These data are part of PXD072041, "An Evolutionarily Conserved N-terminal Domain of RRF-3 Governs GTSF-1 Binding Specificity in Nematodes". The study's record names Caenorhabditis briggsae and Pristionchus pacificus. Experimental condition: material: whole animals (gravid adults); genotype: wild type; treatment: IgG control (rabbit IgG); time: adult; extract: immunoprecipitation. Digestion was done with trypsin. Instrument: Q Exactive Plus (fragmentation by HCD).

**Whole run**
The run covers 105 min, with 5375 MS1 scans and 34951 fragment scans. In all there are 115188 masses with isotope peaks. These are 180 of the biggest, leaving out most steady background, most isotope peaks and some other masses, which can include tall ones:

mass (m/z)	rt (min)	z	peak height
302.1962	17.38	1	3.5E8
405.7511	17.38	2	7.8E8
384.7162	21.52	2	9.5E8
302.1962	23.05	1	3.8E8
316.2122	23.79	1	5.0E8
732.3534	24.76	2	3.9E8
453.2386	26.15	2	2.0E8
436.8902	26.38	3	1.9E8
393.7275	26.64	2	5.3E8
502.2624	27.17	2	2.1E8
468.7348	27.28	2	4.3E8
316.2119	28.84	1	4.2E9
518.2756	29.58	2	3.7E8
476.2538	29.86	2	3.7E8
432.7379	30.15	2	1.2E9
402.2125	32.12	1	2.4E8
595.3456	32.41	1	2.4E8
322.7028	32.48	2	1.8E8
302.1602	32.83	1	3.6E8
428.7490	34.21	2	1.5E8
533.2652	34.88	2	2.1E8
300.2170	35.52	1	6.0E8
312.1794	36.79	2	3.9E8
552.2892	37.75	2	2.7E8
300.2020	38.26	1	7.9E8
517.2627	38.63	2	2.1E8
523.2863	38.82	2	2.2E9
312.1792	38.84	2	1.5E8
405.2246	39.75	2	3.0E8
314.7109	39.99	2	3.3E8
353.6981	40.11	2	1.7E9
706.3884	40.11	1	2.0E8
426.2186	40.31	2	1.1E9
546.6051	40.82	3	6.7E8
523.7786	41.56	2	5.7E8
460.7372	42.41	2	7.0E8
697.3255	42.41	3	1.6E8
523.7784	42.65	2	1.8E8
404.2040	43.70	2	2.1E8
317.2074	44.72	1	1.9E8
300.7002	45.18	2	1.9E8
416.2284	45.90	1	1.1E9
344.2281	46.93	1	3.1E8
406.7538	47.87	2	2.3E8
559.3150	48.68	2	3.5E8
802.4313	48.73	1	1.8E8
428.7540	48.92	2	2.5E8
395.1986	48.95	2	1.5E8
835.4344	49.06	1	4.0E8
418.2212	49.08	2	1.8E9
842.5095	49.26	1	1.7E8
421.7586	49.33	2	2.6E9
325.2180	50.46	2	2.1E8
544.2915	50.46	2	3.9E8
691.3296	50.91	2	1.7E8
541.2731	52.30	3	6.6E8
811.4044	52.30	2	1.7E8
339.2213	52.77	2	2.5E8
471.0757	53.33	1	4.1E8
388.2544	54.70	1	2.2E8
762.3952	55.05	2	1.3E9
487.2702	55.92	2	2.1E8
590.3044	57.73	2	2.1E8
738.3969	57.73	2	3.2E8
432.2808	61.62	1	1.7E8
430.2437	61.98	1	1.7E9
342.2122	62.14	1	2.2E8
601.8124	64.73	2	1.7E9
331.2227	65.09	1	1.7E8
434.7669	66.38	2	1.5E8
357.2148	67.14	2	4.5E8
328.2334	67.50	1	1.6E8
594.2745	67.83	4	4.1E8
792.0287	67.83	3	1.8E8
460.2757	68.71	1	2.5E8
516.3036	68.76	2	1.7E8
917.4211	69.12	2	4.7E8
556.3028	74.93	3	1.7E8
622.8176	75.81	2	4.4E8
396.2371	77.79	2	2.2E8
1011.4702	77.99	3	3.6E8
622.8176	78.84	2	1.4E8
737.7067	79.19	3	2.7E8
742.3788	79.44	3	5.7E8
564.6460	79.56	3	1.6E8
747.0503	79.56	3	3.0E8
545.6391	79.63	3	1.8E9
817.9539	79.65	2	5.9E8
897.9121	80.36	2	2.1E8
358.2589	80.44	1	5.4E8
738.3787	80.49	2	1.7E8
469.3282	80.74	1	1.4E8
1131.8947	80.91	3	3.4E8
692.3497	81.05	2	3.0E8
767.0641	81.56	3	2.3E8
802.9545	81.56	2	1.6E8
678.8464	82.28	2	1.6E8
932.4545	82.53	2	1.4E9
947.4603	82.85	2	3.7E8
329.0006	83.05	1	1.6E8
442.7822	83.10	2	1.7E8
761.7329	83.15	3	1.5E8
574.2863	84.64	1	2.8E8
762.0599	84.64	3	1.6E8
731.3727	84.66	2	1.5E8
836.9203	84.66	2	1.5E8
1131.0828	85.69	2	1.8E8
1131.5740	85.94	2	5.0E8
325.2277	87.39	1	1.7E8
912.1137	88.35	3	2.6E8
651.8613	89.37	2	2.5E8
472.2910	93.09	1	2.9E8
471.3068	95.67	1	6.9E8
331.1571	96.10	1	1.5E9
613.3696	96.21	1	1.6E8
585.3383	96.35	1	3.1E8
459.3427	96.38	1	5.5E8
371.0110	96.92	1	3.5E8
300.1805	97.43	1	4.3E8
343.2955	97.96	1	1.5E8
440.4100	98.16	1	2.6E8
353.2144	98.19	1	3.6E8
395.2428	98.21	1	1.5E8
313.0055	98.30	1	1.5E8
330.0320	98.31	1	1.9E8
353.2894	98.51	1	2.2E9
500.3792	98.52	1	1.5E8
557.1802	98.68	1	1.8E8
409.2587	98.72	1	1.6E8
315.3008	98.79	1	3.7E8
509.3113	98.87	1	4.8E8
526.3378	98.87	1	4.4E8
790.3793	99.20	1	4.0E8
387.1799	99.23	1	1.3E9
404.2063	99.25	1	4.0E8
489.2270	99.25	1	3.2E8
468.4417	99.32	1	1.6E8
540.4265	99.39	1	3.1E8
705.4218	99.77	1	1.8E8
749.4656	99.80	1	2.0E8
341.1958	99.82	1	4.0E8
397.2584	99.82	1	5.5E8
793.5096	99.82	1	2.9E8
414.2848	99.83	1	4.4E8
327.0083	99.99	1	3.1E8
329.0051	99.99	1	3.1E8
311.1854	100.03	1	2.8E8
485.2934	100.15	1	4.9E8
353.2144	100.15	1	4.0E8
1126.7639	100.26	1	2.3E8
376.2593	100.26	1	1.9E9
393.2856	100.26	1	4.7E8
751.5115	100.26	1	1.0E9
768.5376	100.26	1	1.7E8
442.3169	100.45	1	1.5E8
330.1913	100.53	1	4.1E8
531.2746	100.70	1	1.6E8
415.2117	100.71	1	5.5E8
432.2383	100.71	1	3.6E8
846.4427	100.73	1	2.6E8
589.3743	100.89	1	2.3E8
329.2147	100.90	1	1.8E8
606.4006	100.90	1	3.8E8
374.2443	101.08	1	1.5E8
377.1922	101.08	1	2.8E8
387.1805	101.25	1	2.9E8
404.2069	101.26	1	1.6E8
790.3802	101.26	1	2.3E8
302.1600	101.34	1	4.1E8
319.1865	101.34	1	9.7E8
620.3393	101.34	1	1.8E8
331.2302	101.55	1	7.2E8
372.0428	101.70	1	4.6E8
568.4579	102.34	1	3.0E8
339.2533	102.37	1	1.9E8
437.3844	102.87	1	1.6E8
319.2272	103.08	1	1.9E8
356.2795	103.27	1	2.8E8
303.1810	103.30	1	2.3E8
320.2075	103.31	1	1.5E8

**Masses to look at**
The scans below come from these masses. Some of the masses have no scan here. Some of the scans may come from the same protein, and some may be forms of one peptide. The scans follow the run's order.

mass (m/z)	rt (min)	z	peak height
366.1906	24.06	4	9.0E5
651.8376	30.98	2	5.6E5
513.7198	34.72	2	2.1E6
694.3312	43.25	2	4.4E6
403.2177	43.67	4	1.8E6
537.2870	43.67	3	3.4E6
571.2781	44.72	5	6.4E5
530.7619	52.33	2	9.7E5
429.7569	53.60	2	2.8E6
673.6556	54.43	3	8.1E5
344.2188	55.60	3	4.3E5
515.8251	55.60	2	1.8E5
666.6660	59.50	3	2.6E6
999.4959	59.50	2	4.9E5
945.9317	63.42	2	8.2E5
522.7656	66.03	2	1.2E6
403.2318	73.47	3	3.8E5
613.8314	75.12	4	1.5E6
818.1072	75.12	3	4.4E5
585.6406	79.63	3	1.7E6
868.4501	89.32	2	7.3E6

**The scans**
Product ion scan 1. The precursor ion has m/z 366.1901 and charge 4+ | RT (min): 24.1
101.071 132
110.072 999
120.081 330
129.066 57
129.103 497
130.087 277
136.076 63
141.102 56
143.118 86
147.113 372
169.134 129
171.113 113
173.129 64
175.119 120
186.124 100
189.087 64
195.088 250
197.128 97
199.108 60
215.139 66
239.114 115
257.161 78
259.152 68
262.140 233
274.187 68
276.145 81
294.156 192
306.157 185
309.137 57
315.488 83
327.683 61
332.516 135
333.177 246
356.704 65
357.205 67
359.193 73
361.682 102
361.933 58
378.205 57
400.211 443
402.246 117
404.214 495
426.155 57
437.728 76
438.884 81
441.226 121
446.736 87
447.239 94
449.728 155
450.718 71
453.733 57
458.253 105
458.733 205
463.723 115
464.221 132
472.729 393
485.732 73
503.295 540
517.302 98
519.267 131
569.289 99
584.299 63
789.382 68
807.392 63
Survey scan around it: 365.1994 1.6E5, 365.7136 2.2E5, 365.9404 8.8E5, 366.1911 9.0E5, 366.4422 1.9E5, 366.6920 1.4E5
Fragment ions: 101.071 [imm Q], 110.072 [imm H], 120.081 [imm F], 129.103 [y1-H2O+], 130.087 [y1-NH3+], 147.113 [y1+], 195.088 [b2+], 239.114 [int HT], 259.152 [y5++], 262.140 [y2+], 276.145 [b3-H2O+], 294.156 [b3+], 315.488 [b8+++], 327.683 [y6++], 333.177 [y3+], 361.682 [p-NH3++++], 361.933 [p-NH3++++ isotope], 378.205 [y7++], 404.214 [y4+], 437.728 [y8-H2O++], 438.884 [b12+++], 441.226 [b4+], 446.736 [y8++], 447.239 [y8++ isotope], 463.723 [b8-H2O++], 464.221 [b8-NH3++], 472.729 [b8++], 517.302 [y5+], 569.289 [b5+], 584.299 [y10++], 789.382 [b7-H2O+], 807.392 [b7+]
Best candidate: HGVFQHTHIAADK via the M+1 peak
Confidence: 99%
Runners-up: none found
Protein: Peptidase (WBGene00099287, A0A2A6BVJ8, Pristionchus pacificus)

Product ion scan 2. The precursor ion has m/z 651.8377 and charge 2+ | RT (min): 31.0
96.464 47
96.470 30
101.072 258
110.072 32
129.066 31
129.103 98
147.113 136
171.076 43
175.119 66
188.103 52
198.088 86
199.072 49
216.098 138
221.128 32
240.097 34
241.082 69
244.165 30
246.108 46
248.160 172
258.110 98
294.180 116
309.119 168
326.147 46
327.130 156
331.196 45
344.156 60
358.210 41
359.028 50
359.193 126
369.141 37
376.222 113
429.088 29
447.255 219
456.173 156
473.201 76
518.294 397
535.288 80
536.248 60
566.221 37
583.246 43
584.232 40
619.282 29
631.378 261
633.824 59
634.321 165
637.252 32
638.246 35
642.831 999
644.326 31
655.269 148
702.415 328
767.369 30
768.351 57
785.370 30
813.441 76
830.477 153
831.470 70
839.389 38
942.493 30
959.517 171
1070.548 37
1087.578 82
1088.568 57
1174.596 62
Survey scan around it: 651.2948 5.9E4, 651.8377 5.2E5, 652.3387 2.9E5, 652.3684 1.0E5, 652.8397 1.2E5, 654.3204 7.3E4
Fragment ions: 101.072 [a1+], 129.103 [y1-H2O+], 147.113 [y1+], 188.103 [a2+], 198.088 [b2-H2O+], 199.072 [b2-NH3+], 216.098 [b2+], 240.097 [int QE-H2O], 248.160 [y2+], 258.110 [int QE], 326.147 [b3-H2O+], 327.130 [b3-NH3+], 344.156 [b3+], 358.210 [y3-H2O+], 359.193 [y3-NH3+], 376.222 [y3+], 447.255 [y4+], 456.173 [b4-NH3+], 473.201 [b4+], 518.294 [y5+], 535.288 [y10-H2O++], 583.246 [b5-H2O+], 584.232 [b5-NH3+], 631.378 [y6+], 642.831 [p-H2O++], 655.269 [b6-NH3+], 702.415 [y7+], 767.369 [b7-H2O+], 768.351 [b7-NH3+], 785.370 [b7+], 813.441 [y8-NH3+], 830.477 [y8+], 839.389 [b8-NH3+], 942.493 [y9-NH3+], 959.517 [y9+], 1070.548 [y10-NH3+], 1087.578 [y10+], 1174.596 [y11+]
Best candidate: QSQEQALAAQTK
Confidence: 99%
Runners-up: none found
Protein: Myo-5 (WBGene00118520, A0A2A6CAB1, Pristionchus pacificus)

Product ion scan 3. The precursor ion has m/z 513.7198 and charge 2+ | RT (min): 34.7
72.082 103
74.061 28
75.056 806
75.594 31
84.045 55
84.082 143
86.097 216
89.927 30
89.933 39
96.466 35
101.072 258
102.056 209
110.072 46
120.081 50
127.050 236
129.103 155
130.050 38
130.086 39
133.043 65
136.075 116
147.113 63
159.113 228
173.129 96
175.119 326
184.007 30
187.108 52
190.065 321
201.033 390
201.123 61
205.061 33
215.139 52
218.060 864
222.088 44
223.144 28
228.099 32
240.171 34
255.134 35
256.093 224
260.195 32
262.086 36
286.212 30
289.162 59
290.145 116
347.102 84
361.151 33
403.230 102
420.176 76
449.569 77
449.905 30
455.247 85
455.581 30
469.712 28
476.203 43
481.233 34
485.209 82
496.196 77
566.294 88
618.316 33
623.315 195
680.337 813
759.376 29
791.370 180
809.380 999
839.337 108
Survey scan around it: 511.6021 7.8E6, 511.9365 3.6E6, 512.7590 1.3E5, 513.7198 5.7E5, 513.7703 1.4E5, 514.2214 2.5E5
Fragment ions: 84.045 [imm E-H2O], 86.097 [imm L/I], 102.056 [imm E], 133.043 [imm C(cam)], 136.075 [imm Y], 175.119 [y1+], 190.065 [a2+], 218.060 [b2+], 290.145 [y2+], 347.102 [b3+], 403.230 [y3+], 476.203 [y8-H2O++], 485.209 [y8++], 566.294 [y4+], 623.315 [y5+], 680.337 [y6+], 791.370 [y7-H2O+], 809.380 [y7+]
Best candidate: GC[+57.0215]EGGYLDR
Confidence: 99%
Runners-up: none found
Protein: Peptidase (WBGene00099287, A0A2A6BVJ8, Pristionchus pacificus)

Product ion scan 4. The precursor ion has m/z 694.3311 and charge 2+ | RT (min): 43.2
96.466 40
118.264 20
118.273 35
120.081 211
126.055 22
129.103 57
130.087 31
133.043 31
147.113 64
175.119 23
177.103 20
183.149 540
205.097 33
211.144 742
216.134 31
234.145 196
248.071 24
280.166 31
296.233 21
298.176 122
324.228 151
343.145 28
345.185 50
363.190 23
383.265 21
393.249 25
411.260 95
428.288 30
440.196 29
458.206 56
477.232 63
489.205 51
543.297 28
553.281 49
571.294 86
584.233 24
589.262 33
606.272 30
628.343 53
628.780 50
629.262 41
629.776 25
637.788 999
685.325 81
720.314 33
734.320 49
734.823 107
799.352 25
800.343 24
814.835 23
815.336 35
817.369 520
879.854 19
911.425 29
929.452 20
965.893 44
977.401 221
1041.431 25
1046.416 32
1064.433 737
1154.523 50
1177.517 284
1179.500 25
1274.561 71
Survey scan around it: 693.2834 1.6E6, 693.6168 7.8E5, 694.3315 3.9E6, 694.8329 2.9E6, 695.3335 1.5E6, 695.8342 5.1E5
Fragment ions: 129.103 [y1-H2O+], 130.087 [y1-NH3+], 133.043 [imm C(cam)], 147.113 [y1+], 183.149 [a2+], 211.144 [b2+], 216.134 [y2-H2O+], 234.145 [y2+], 248.071 [int SC[+57.0215]], 280.166 [int PIS-H2O], 296.233 [a3+], 298.176 [int PIS], 324.228 [b3+], 363.190 [y3+], 383.265 [a4+], 393.249 [b4-H2O+], 411.260 [b4+], 458.206 [int PISC[+57.0215]], 477.232 [y4+], 489.205 [y8++], 543.297 [a5+], 553.281 [b5-H2O+], 571.294 [b5+], 584.233 [int PNENE], 589.262 [y10++], 606.272 [y5+], 628.780 [y11-H2O++], 637.788 [y11++], 685.325 [p-H2O++], 720.314 [y6+], 799.352 [y7-H2O+], 800.343 [y7-NH3+], 817.369 [y7+], 911.425 [b8+], 977.401 [y8+], 1046.416 [y9-H2O+], 1064.433 [y9+], 1154.523 [b10+], 1177.517 [y10+], 1274.561 [y11+]
Best candidate: LPISC[+57.0215]PNENESK
Confidence: 99%
Runners-up: none found
Protein: Peptidase (WBGene00099287, A0A2A6BVJ8, Pristionchus pacificus)

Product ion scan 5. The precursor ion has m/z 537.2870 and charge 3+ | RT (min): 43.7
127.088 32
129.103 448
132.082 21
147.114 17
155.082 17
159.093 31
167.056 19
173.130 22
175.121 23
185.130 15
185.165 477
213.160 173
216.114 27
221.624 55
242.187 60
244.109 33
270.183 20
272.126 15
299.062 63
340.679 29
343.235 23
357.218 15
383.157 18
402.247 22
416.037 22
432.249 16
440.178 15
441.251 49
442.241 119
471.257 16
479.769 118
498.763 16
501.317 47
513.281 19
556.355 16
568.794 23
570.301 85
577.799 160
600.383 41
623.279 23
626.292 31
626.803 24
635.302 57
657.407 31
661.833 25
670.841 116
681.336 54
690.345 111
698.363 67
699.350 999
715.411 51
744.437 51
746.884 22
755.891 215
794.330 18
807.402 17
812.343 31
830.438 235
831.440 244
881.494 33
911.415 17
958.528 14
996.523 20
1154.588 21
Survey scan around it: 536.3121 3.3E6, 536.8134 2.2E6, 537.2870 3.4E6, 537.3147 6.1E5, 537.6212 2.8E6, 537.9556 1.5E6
Fragment ions: 129.103 [y1-H2O+], 147.114 [y1+], 159.093 [imm W], 185.165 [a2+], 213.160 [b2+], 216.114 [int GW-CO], 242.187 [a3+], 244.109 [int GW], 270.183 [b3+], 343.235 [y3+], 432.249 [y8-H2O++], 441.251 [y8++], 498.763 [y9++], 513.281 [b5+], 556.355 [y5+], 568.794 [y11-H2O++], 577.799 [y11++], 657.407 [y6+], 661.833 [y12-H2O++], 670.841 [y12++], 690.345 [y13-H2O++], 699.350 [y13++], 744.437 [y7+], 746.884 [y14-H2O++], 755.891 [y14++], 881.494 [y8+], 996.523 [y9+], 1154.588 [y11+]
Best candidate: VLGWGTDHSTGRPVK
Confidence: 99%
Runners-up: none found
Protein: Peptidase (WBGene00099287, A0A2A6BVJ8, Pristionchus pacificus)
Probably mixed in: LKDDVVNIR, 2+, precursor 536.31. Ions: 175.121 [y1+], 402.247 [y3+], 501.317 [y4+], 600.383 [y5+], 715.411 [y6+], 830.438 [y7+], 958.528 [y8+]

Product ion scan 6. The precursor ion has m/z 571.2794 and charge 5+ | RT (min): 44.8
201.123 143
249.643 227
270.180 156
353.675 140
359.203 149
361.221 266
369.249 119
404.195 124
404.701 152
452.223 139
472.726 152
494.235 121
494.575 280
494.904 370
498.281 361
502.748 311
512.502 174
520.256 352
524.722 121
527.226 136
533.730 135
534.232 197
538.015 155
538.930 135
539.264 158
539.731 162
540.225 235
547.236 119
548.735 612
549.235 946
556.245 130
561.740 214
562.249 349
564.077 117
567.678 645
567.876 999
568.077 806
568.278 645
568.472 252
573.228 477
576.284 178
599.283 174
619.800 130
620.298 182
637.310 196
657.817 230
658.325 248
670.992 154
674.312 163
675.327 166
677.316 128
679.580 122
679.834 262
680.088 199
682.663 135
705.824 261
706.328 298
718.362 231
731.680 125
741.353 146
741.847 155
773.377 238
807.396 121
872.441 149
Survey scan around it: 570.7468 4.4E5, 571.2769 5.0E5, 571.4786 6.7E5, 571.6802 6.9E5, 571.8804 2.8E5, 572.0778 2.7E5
Fragment ions: 249.643 [y4++], 353.675 [b6++], 361.221 [y3+], 404.195 [b7++], 452.223 [y8++], 472.726 [b8++], 494.235 [y9-NH3++], 498.281 [y4+], 502.748 [y9++], 520.256 [b9-H2O++], 538.930 [b15+++], 539.264 [b15+++ isotope], 567.678 [p-H2O^5], 567.876 [p-NH3^5], 568.077 [p-NH3^5 isotope], 568.278 [p-NH3^5 2nd isotope], 576.284 [y10++], 599.283 [y17+++], 619.800 [y11++], 620.298 [y11++ isotope], 657.817 [b12++], 658.325 [b12++ isotope], 677.316 [y12++], 682.663 [y19+++], 705.824 [y13++], 706.328 [y13++ isotope], 718.362 [y6+], 807.396 [b7+]
Best candidate: HGVFQHTHIAADKGDSFTGQGYHSVR
Confidence: 99%
Runners-up: none found
Protein: Peptidase (WBGene00099287, A0A2A6BVJ8, Pristionchus pacificus)

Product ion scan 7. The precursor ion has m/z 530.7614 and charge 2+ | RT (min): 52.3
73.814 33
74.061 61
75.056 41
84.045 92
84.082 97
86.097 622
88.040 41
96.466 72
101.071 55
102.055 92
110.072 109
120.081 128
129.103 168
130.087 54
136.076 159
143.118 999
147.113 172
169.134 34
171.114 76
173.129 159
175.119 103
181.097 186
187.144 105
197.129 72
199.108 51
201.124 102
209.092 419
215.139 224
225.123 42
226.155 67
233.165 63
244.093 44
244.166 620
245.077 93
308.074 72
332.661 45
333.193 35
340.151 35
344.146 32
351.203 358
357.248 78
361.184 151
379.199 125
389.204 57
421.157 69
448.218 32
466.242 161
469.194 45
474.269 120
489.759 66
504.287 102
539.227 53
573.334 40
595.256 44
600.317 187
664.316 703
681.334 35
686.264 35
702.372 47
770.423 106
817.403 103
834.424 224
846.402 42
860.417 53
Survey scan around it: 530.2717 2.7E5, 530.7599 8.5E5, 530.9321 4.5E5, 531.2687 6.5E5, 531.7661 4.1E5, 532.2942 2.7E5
Fragment ions: 84.045 [imm E-H2O], 84.082 [imm K-NH3], 86.097 [imm L/I], 102.055 [a1+], 129.103 [y1-H2O+], 130.087 [y1-NH3+], 143.118 [int GI-CO], 147.113 [y1+], 171.114 [int GI], 199.108 [a2+], 209.092 [b2-H2O+], 226.155 [y2-H2O+], 244.166 [y2+], 308.074 [int C[+57.0215]M[+15.9949]], 332.661 [y5++], 357.248 [y3+], 379.199 [b4-H2O+], 389.204 [y6++], 421.157 [int IC[+57.0215]M[+15.9949]], 466.242 [y8++], 504.287 [y4+], 539.227 [b5-H2O+], 600.317 [y5-CH4SO+], 664.316 [y5+], 686.264 [b6-H2O+], 770.423 [y7-CH4SO+], 817.403 [y7-NH3+], 834.424 [y7+]
Best candidate: EPGIC[+57.0215]M[+15.9949]LPK
Confidence: 99%
Runners-up: none found
Protein: Peptidase (WBGene00099287, A0A2A6BVJ8, Pristionchus pacificus)

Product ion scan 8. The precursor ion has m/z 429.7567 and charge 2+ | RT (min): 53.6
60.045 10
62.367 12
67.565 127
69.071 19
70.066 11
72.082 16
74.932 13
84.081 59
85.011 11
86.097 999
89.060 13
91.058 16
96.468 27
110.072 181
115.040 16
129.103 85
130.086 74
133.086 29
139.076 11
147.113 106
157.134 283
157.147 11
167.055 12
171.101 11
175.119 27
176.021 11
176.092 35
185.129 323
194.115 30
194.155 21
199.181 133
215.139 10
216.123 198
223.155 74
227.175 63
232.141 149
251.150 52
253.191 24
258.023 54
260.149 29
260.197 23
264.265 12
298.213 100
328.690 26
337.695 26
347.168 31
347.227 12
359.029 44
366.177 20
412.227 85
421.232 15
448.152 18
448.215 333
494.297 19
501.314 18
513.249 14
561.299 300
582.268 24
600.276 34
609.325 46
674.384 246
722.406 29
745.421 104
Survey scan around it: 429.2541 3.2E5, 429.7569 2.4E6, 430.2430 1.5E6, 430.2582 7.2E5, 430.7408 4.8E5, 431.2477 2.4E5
Fragment ions: 86.097 [imm L/I], 157.134 [a2+], 175.119 [y1+], 185.129 [b2+], 199.181 [int II-CO], 215.139 [int IT], 227.175 [int II], 232.141 [y2+], 298.213 [b3+], 328.690 [y6-H2O++], 337.695 [y6++], 347.168 [y3+], 448.215 [y4+], 561.299 [y5+], 674.384 [y6+], 745.421 [y7+]
Best candidate: LAIITDGR
Confidence: 99%
Runners-up: none found
Protein: Peptidase (WBGene00099287, A0A2A6BVJ8, Pristionchus pacificus)
Probably mixed in: HIDFSLK, 2+, precursor 430.24. Ions: 147.113 [y1+], 251.150 [b2+], 260.197 [y2+], 347.227 [y3+], 366.177 [b3+], 494.297 [y4+], 513.249 [b4+], 600.276 [b5+], 609.325 [y5+], 722.406 [y6+]

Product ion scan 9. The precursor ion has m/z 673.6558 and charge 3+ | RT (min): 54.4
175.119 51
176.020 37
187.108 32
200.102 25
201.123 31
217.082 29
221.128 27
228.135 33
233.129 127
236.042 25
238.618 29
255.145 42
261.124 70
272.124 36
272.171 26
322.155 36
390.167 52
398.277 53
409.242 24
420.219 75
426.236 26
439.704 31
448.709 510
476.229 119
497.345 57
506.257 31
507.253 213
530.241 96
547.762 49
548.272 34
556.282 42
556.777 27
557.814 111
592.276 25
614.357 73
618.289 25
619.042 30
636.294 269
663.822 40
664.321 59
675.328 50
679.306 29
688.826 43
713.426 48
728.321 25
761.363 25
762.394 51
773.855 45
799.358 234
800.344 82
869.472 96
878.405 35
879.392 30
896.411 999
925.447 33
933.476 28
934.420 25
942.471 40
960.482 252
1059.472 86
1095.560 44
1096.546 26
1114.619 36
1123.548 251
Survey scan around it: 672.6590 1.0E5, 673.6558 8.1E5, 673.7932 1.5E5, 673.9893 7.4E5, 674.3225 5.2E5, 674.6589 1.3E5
Fragment ions: 175.119 [y1+], 187.108 [int VS], 217.082 [int SE], 233.129 [int YP-CO], 261.124 [int YP], 390.167 [int PYE], 398.277 [b4+], 420.219 [y4+], 439.704 [y8-H2O++], 448.709 [y8++], 497.345 [b5+], 507.253 [y5+], 530.241 [y9++], 618.289 [y6-H2O+], 636.294 [y6+], 713.426 [b7+], 799.358 [y7+], 878.405 [y8-H2O+], 879.392 [y8-NH3+], 896.411 [y8+], 942.471 [b9-H2O+], 960.482 [b9+], 1059.472 [y9+], 1123.548 [b10+]
Best candidate: KIGVVSESC[+57.0215]YPYESGSTR
Confidence: 99%
Runners-up: none found
Protein: Peptidase (WBGene00099287, A0A2A6BVJ8, Pristionchus pacificus)

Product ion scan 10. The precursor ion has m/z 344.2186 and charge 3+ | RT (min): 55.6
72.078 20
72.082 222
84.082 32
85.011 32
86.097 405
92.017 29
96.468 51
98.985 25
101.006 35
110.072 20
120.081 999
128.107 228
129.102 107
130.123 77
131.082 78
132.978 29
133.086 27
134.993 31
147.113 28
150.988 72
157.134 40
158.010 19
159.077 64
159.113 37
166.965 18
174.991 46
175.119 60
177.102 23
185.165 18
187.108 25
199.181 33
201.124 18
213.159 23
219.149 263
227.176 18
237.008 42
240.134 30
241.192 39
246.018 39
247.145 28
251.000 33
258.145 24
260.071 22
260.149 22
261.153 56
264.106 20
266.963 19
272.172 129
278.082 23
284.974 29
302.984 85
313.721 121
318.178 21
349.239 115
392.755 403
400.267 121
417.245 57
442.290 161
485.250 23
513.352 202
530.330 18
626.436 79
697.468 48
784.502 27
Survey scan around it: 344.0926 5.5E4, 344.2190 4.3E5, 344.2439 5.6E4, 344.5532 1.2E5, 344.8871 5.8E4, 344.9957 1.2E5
Fragment ions: 72.082 [imm V], 84.082 [imm K-NH3], 86.097 [imm L/I], 120.081 [imm F], 131.082 [int SA-CO], 159.077 [int SA], 159.113 [int VS-CO], 175.119 [y1+], 187.108 [int VS], 199.181 [int LL-CO], 219.149 [a2+], 227.176 [int LL], 240.134 [int VSA-H2O], 247.145 [b2+], 258.145 [int VSA], 272.172 [y2+], 313.721 [y5++], 349.239 [y6++], 392.755 [y7++], 400.267 [y3+], 442.290 [y8++], 513.352 [y4+], 626.436 [y5+], 697.468 [y6+], 784.502 [y7+]
Best candidate: FVSALLKPR
Confidence: 99%
Runners-up: none found
Protein: Myo-5 (WBGene00118520, A0A2A6CAB1, Pristionchus pacificus)

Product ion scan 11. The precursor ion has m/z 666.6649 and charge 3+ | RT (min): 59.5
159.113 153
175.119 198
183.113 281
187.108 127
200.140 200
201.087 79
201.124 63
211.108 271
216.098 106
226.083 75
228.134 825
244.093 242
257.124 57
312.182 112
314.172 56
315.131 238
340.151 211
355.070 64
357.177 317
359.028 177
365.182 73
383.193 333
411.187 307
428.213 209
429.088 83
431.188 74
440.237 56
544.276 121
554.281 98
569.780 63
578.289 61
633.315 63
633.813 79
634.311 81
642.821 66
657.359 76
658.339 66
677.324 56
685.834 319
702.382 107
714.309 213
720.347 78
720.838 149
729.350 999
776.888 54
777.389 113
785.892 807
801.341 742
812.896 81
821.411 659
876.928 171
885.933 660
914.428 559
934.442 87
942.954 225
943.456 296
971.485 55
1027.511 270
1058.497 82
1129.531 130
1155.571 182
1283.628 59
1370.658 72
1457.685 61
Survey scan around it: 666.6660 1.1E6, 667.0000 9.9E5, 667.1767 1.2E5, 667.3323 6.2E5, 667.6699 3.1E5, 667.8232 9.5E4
Fragment ions: 175.119 [y1+], 183.113 [int LS-H2O], 200.140 [a2+], 201.087 [int EA], 201.124 [int LS], 211.108 [b2-NH3+], 216.098 [int SQ], 226.083 [int NE-H2O], 228.134 [b2+], 244.093 [int NE], 257.124 [int QQ], 314.172 [int EAL], 315.131 [int NEA], 340.151 [b3-NH3+], 357.177 [b3+], 411.187 [b4-NH3+], 428.213 [b4+], 431.188 [int SSQQ], 440.237 [y3+], 554.281 [y4+], 569.780 [y9-NH3++], 578.289 [y9++], 633.315 [y10-H2O++], 633.813 [y10-H2O++ isotope], 634.311 [y10-H2O++ 2nd isotope], 677.324 [y11-NH3++], 685.834 [y11++], 714.309 [y5+], 720.347 [y12-H2O++], 720.838 [y12-NH3++], 729.350 [y12++], 776.888 [y13-H2O++], 785.892 [y13++], 801.341 [y6+], 812.896 [y14-NH3++], 821.411 [y14++], 876.928 [y15-H2O++], 885.933 [y15++], 914.428 [y7+], 934.442 [y16-NH3++], 942.954 [y16++], 943.456 [y16++ isotope], 971.485 [b9+], 1027.511 [y8+], 1155.571 [y9+], 1283.628 [y10+], 1370.658 [y11+], 1457.685 [y12+]
Best candidate: LNEALSSQQLLSC[+57.0215]NQHR
Confidence: 99%
Runners-up: none found
Protein: Peptidase (WBGene00099287, A0A2A6BVJ8, Pristionchus pacificus)

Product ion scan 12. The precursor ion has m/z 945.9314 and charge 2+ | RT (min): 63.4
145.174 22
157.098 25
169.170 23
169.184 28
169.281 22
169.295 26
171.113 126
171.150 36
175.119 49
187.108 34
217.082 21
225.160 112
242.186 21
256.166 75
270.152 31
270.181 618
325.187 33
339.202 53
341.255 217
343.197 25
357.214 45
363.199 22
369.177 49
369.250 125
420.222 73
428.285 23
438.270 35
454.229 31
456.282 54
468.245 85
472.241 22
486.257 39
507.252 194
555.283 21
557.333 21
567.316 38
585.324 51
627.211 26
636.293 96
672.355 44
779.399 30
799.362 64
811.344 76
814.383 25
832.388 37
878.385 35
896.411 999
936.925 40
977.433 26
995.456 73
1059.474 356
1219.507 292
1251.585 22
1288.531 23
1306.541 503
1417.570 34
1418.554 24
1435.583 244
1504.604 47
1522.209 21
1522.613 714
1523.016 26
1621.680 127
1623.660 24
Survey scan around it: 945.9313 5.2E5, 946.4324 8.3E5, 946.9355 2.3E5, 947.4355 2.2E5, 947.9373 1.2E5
Compared with scan 9, the neutral mass is about 128.10 Da lighter. Recurring here: scan 9's y1+, y4+, y5+, y6+, y7+, y8+ and y9+. Shifted by that mass: scan 9's b4+ to 270.181 (b3+ here), b5+ to 369.250 (b4+ here), b7+ to 585.324 (b6+ here), b9+ to 832.388 (b8+ here), b10+ to 995.456 (b9+ here).
Fragment ions: 157.098 [int GV], 171.113 [b2+], 175.119 [y1+], 187.108 [int VS], 217.082 [int SE], 242.186 [a3+], 256.166 [int GVV], 270.181 [b3+], 341.255 [a4+], 343.197 [int GVVS], 363.199 [y3+], 369.250 [b4+], 420.222 [y4+], 428.285 [a5+], 438.270 [b5-H2O+], 456.282 [b5+], 507.252 [y5+], 557.333 [a6+], 567.316 [b6-H2O+], 585.324 [b6+], 636.293 [y6+], 672.355 [b7+], 799.362 [y7+], 811.344 [y14++], 814.383 [b8-H2O+], 832.388 [b8+], 896.411 [y8+], 936.925 [p-H2O++], 977.433 [b9-H2O+], 995.456 [b9+], 1059.474 [y9+], 1219.507 [y10+], 1288.531 [y11-H2O+], 1306.541 [y11+], 1417.570 [y12-H2O+], 1418.554 [y12-NH3+], 1435.583 [y12+], 1504.604 [y13-H2O+], 1522.613 [y13+], 1621.680 [y14+]
Best candidate: IGVVSESC[+57.0215]YPYESGSTR
Confidence: 99%
Runners-up: none found
Protein: Peptidase (WBGene00099287, A0A2A6BVJ8, Pristionchus pacificus)

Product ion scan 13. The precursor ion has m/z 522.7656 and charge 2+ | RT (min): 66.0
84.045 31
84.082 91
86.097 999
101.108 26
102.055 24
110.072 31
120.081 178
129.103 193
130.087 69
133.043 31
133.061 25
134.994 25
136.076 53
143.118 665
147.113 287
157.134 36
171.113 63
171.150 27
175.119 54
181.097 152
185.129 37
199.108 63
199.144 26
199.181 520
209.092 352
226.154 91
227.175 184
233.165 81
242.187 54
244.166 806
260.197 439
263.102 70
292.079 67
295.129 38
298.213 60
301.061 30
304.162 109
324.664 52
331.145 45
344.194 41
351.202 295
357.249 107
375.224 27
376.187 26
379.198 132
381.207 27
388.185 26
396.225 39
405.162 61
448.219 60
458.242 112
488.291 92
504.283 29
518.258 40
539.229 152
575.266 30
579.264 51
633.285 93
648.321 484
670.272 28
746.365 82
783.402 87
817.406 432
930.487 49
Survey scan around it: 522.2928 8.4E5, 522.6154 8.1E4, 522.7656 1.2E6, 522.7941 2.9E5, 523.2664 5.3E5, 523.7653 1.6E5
Compared with scan 7, this peptide measures about 15.99 Da lighter. Shared peaks include that scan's y1+, y2+ and y3+. Shifted by that mass, divided by the ion's charge: that scan's y4+ to 488.291, y5+ to 648.321, y5++ to 324.664, y6++ to 381.207, y8++ to 458.242.
Fragment ions: 84.045 [imm E-H2O], 84.082 [imm K-NH3], 86.097 [imm L/I], 101.108 [imm K], 102.055 [a1+], 129.103 [y1-H2O+], 130.087 [y1-NH3+], 133.043 [imm C(cam)], 143.118 [int GI-CO], 147.113 [y1+], 171.113 [int GI], 199.108 [a2+], 209.092 [b2-H2O+], 226.154 [y2-H2O+], 244.166 [y2+], 292.079 [int C[+57.0215]M], 324.664 [y5++], 331.145 [int GIC[+57.0215]], 357.249 [y3+], 379.198 [b4-H2O+], 381.207 [y6++], 405.162 [int IC[+57.0215]M], 458.242 [y8++], 488.291 [y4+], 539.229 [b5-H2O+], 648.321 [y5+], 670.272 [b6-H2O+]
Best candidate: EPGIC[+57.0215]MLPK
Confidence: 99%
Runners-up: none found
Protein: Peptidase (WBGene00099287, A0A2A6BVJ8, Pristionchus pacificus)

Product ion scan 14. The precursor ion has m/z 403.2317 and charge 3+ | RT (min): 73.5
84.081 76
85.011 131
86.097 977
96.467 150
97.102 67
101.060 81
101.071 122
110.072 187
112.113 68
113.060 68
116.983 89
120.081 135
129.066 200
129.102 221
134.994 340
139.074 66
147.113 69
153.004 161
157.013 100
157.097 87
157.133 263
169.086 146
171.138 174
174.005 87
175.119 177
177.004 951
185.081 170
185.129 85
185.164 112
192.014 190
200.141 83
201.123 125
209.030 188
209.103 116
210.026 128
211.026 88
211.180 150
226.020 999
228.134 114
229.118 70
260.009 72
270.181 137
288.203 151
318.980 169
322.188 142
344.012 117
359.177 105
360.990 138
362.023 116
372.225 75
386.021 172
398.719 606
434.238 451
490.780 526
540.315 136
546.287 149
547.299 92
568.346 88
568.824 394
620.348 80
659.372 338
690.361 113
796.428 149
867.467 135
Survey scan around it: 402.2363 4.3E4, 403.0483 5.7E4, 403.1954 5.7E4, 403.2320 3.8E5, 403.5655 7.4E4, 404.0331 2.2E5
Fragment ions: 86.097 [imm L/I], 101.071 [a2+], 110.072 [imm H], 129.066 [b2+], 175.119 [y1+], 200.141 [a3+], 228.134 [b3+], 270.181 [int GVL], 288.203 [y2+], 322.188 [int LAH], 398.719 [y6++], 434.238 [y7++], 490.780 [y8++], 540.315 [y9++], 546.287 [y4+], 568.824 [y10++], 659.372 [y5+], 796.428 [y6+], 867.467 [y7+]
Best candidate: AGVLAHLEELR
Confidence: 99%
Runners-up: none found
Protein: Myo-5 (WBGene00118520, A0A2A6CAB1, Pristionchus pacificus)

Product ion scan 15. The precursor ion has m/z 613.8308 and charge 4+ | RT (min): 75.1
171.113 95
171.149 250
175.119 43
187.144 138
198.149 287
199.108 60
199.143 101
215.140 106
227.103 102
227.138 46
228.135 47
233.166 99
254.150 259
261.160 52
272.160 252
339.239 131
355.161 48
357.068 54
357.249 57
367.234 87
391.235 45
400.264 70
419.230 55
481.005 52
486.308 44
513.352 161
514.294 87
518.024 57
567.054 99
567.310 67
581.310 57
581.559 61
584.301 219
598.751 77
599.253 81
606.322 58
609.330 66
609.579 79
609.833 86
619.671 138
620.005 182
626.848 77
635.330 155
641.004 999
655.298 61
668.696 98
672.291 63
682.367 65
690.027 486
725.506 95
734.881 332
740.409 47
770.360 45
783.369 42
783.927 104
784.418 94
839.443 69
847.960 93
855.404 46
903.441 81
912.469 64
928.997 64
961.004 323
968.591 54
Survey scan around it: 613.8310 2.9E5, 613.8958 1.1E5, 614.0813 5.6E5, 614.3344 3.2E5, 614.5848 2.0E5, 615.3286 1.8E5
Fragment ions: 171.113 [b2+], 175.119 [y1+], 187.144 [int TL-CO], 199.108 [int PE-CO], 215.140 [int TL], 227.103 [int PE], 228.135 [int VQ], 233.166 [int LF-CO], 254.150 [b3-H2O+], 261.160 [int LF], 272.160 [b3+], 339.239 [int IKP], 355.161 [int PEQ], 367.234 [b4-H2O+], 400.264 [y3+], 419.230 [int GTLF], 513.352 [y4+], 609.330 [p-H2O++++], 609.579 [p-NH3++++], 609.833 [p-NH3++++ isotope], 626.848 [y10++], 641.004 [y16+++], 682.367 [y11-NH3++], 690.027 [y17+++], 725.506 [y6+], 740.409 [y12++], 783.927 [y13++], 839.443 [y14-NH3++], 847.960 [y14++], 855.404 [b15-H2O++], 912.469 [y15++], 928.997 [y16-CH4SO++], 961.004 [y16++], 968.591 [y8+]
Best candidate: LGTLFPEQSVQHM[+15.9949]NEIVIKPR
Confidence: 99%
Runners-up: none found
Protein: Peptidase (WBGene00099287, A0A2A6BVJ8, Pristionchus pacificus)

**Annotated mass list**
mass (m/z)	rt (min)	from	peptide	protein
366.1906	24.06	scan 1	HGVFQHTHIAADK via the M+1 peak	Peptidase (A0A2A6BVJ8)
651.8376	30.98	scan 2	QSQEQALAAQTK	Myo-5 (A0A2A6CAB1)
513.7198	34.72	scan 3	GC[+57.0215]EGGYLDR	Peptidase (A0A2A6BVJ8)
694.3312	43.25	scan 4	LPISC[+57.0215]PNENESK	Peptidase (A0A2A6BVJ8)
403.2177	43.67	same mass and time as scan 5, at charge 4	VLGWGTDHSTGRPVK	Peptidase (A0A2A6BVJ8)
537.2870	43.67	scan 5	VLGWGTDHSTGRPVK	Peptidase (A0A2A6BVJ8)
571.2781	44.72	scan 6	HGVFQHTHIAADKGDSFTGQGYHSVR	Peptidase (A0A2A6BVJ8)
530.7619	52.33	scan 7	EPGIC[+57.0215]M[+15.9949]LPK	Peptidase (A0A2A6BVJ8)
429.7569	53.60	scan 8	LAIITDGR	Peptidase (A0A2A6BVJ8)
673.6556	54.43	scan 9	KIGVVSESC[+57.0215]YPYESGSTR	Peptidase (A0A2A6BVJ8)
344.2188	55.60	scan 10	FVSALLKPR	Myo-5 (A0A2A6CAB1)
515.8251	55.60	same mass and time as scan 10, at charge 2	FVSALLKPR	Myo-5 (A0A2A6CAB1)
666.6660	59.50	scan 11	LNEALSSQQLLSC[+57.0215]NQHR	Peptidase (A0A2A6BVJ8)
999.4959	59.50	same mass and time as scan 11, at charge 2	LNEALSSQQLLSC[+57.0215]NQHR	Peptidase (A0A2A6BVJ8)
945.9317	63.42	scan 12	IGVVSESC[+57.0215]YPYESGSTR	Peptidase (A0A2A6BVJ8)
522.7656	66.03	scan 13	EPGIC[+57.0215]MLPK	Peptidase (A0A2A6BVJ8)
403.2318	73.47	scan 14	AGVLAHLEELR	Myo-5 (A0A2A6CAB1)
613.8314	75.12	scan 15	LGTLFPEQSVQHM[+15.9949]NEIVIKPR	Peptidase (A0A2A6BVJ8)
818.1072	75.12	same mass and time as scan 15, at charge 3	LGTLFPEQSVQHM[+15.9949]NEIVIKPR	Peptidase (A0A2A6BVJ8)
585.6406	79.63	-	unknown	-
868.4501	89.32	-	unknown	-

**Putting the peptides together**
- Scans 1, 3, 4, 5, 6, 7, 8, 9, 11, 12, 13 and 15: 11 peptides of Peptidase (WBGene00099287, A0A2A6BVJ8, Pristionchus pacificus). These scans cover residues 166-186, 227-251, 254-262, 269-295, 302-313 and 357-397 of its 458 residues.
- Scans 2, 10 and 14: 3 peptides of Myo-5 (WBGene00118520, A0A2A6CAB1, Pristionchus pacificus). These scans cover residues 13-24, 387-395 and 772-782 of its 1901 residues.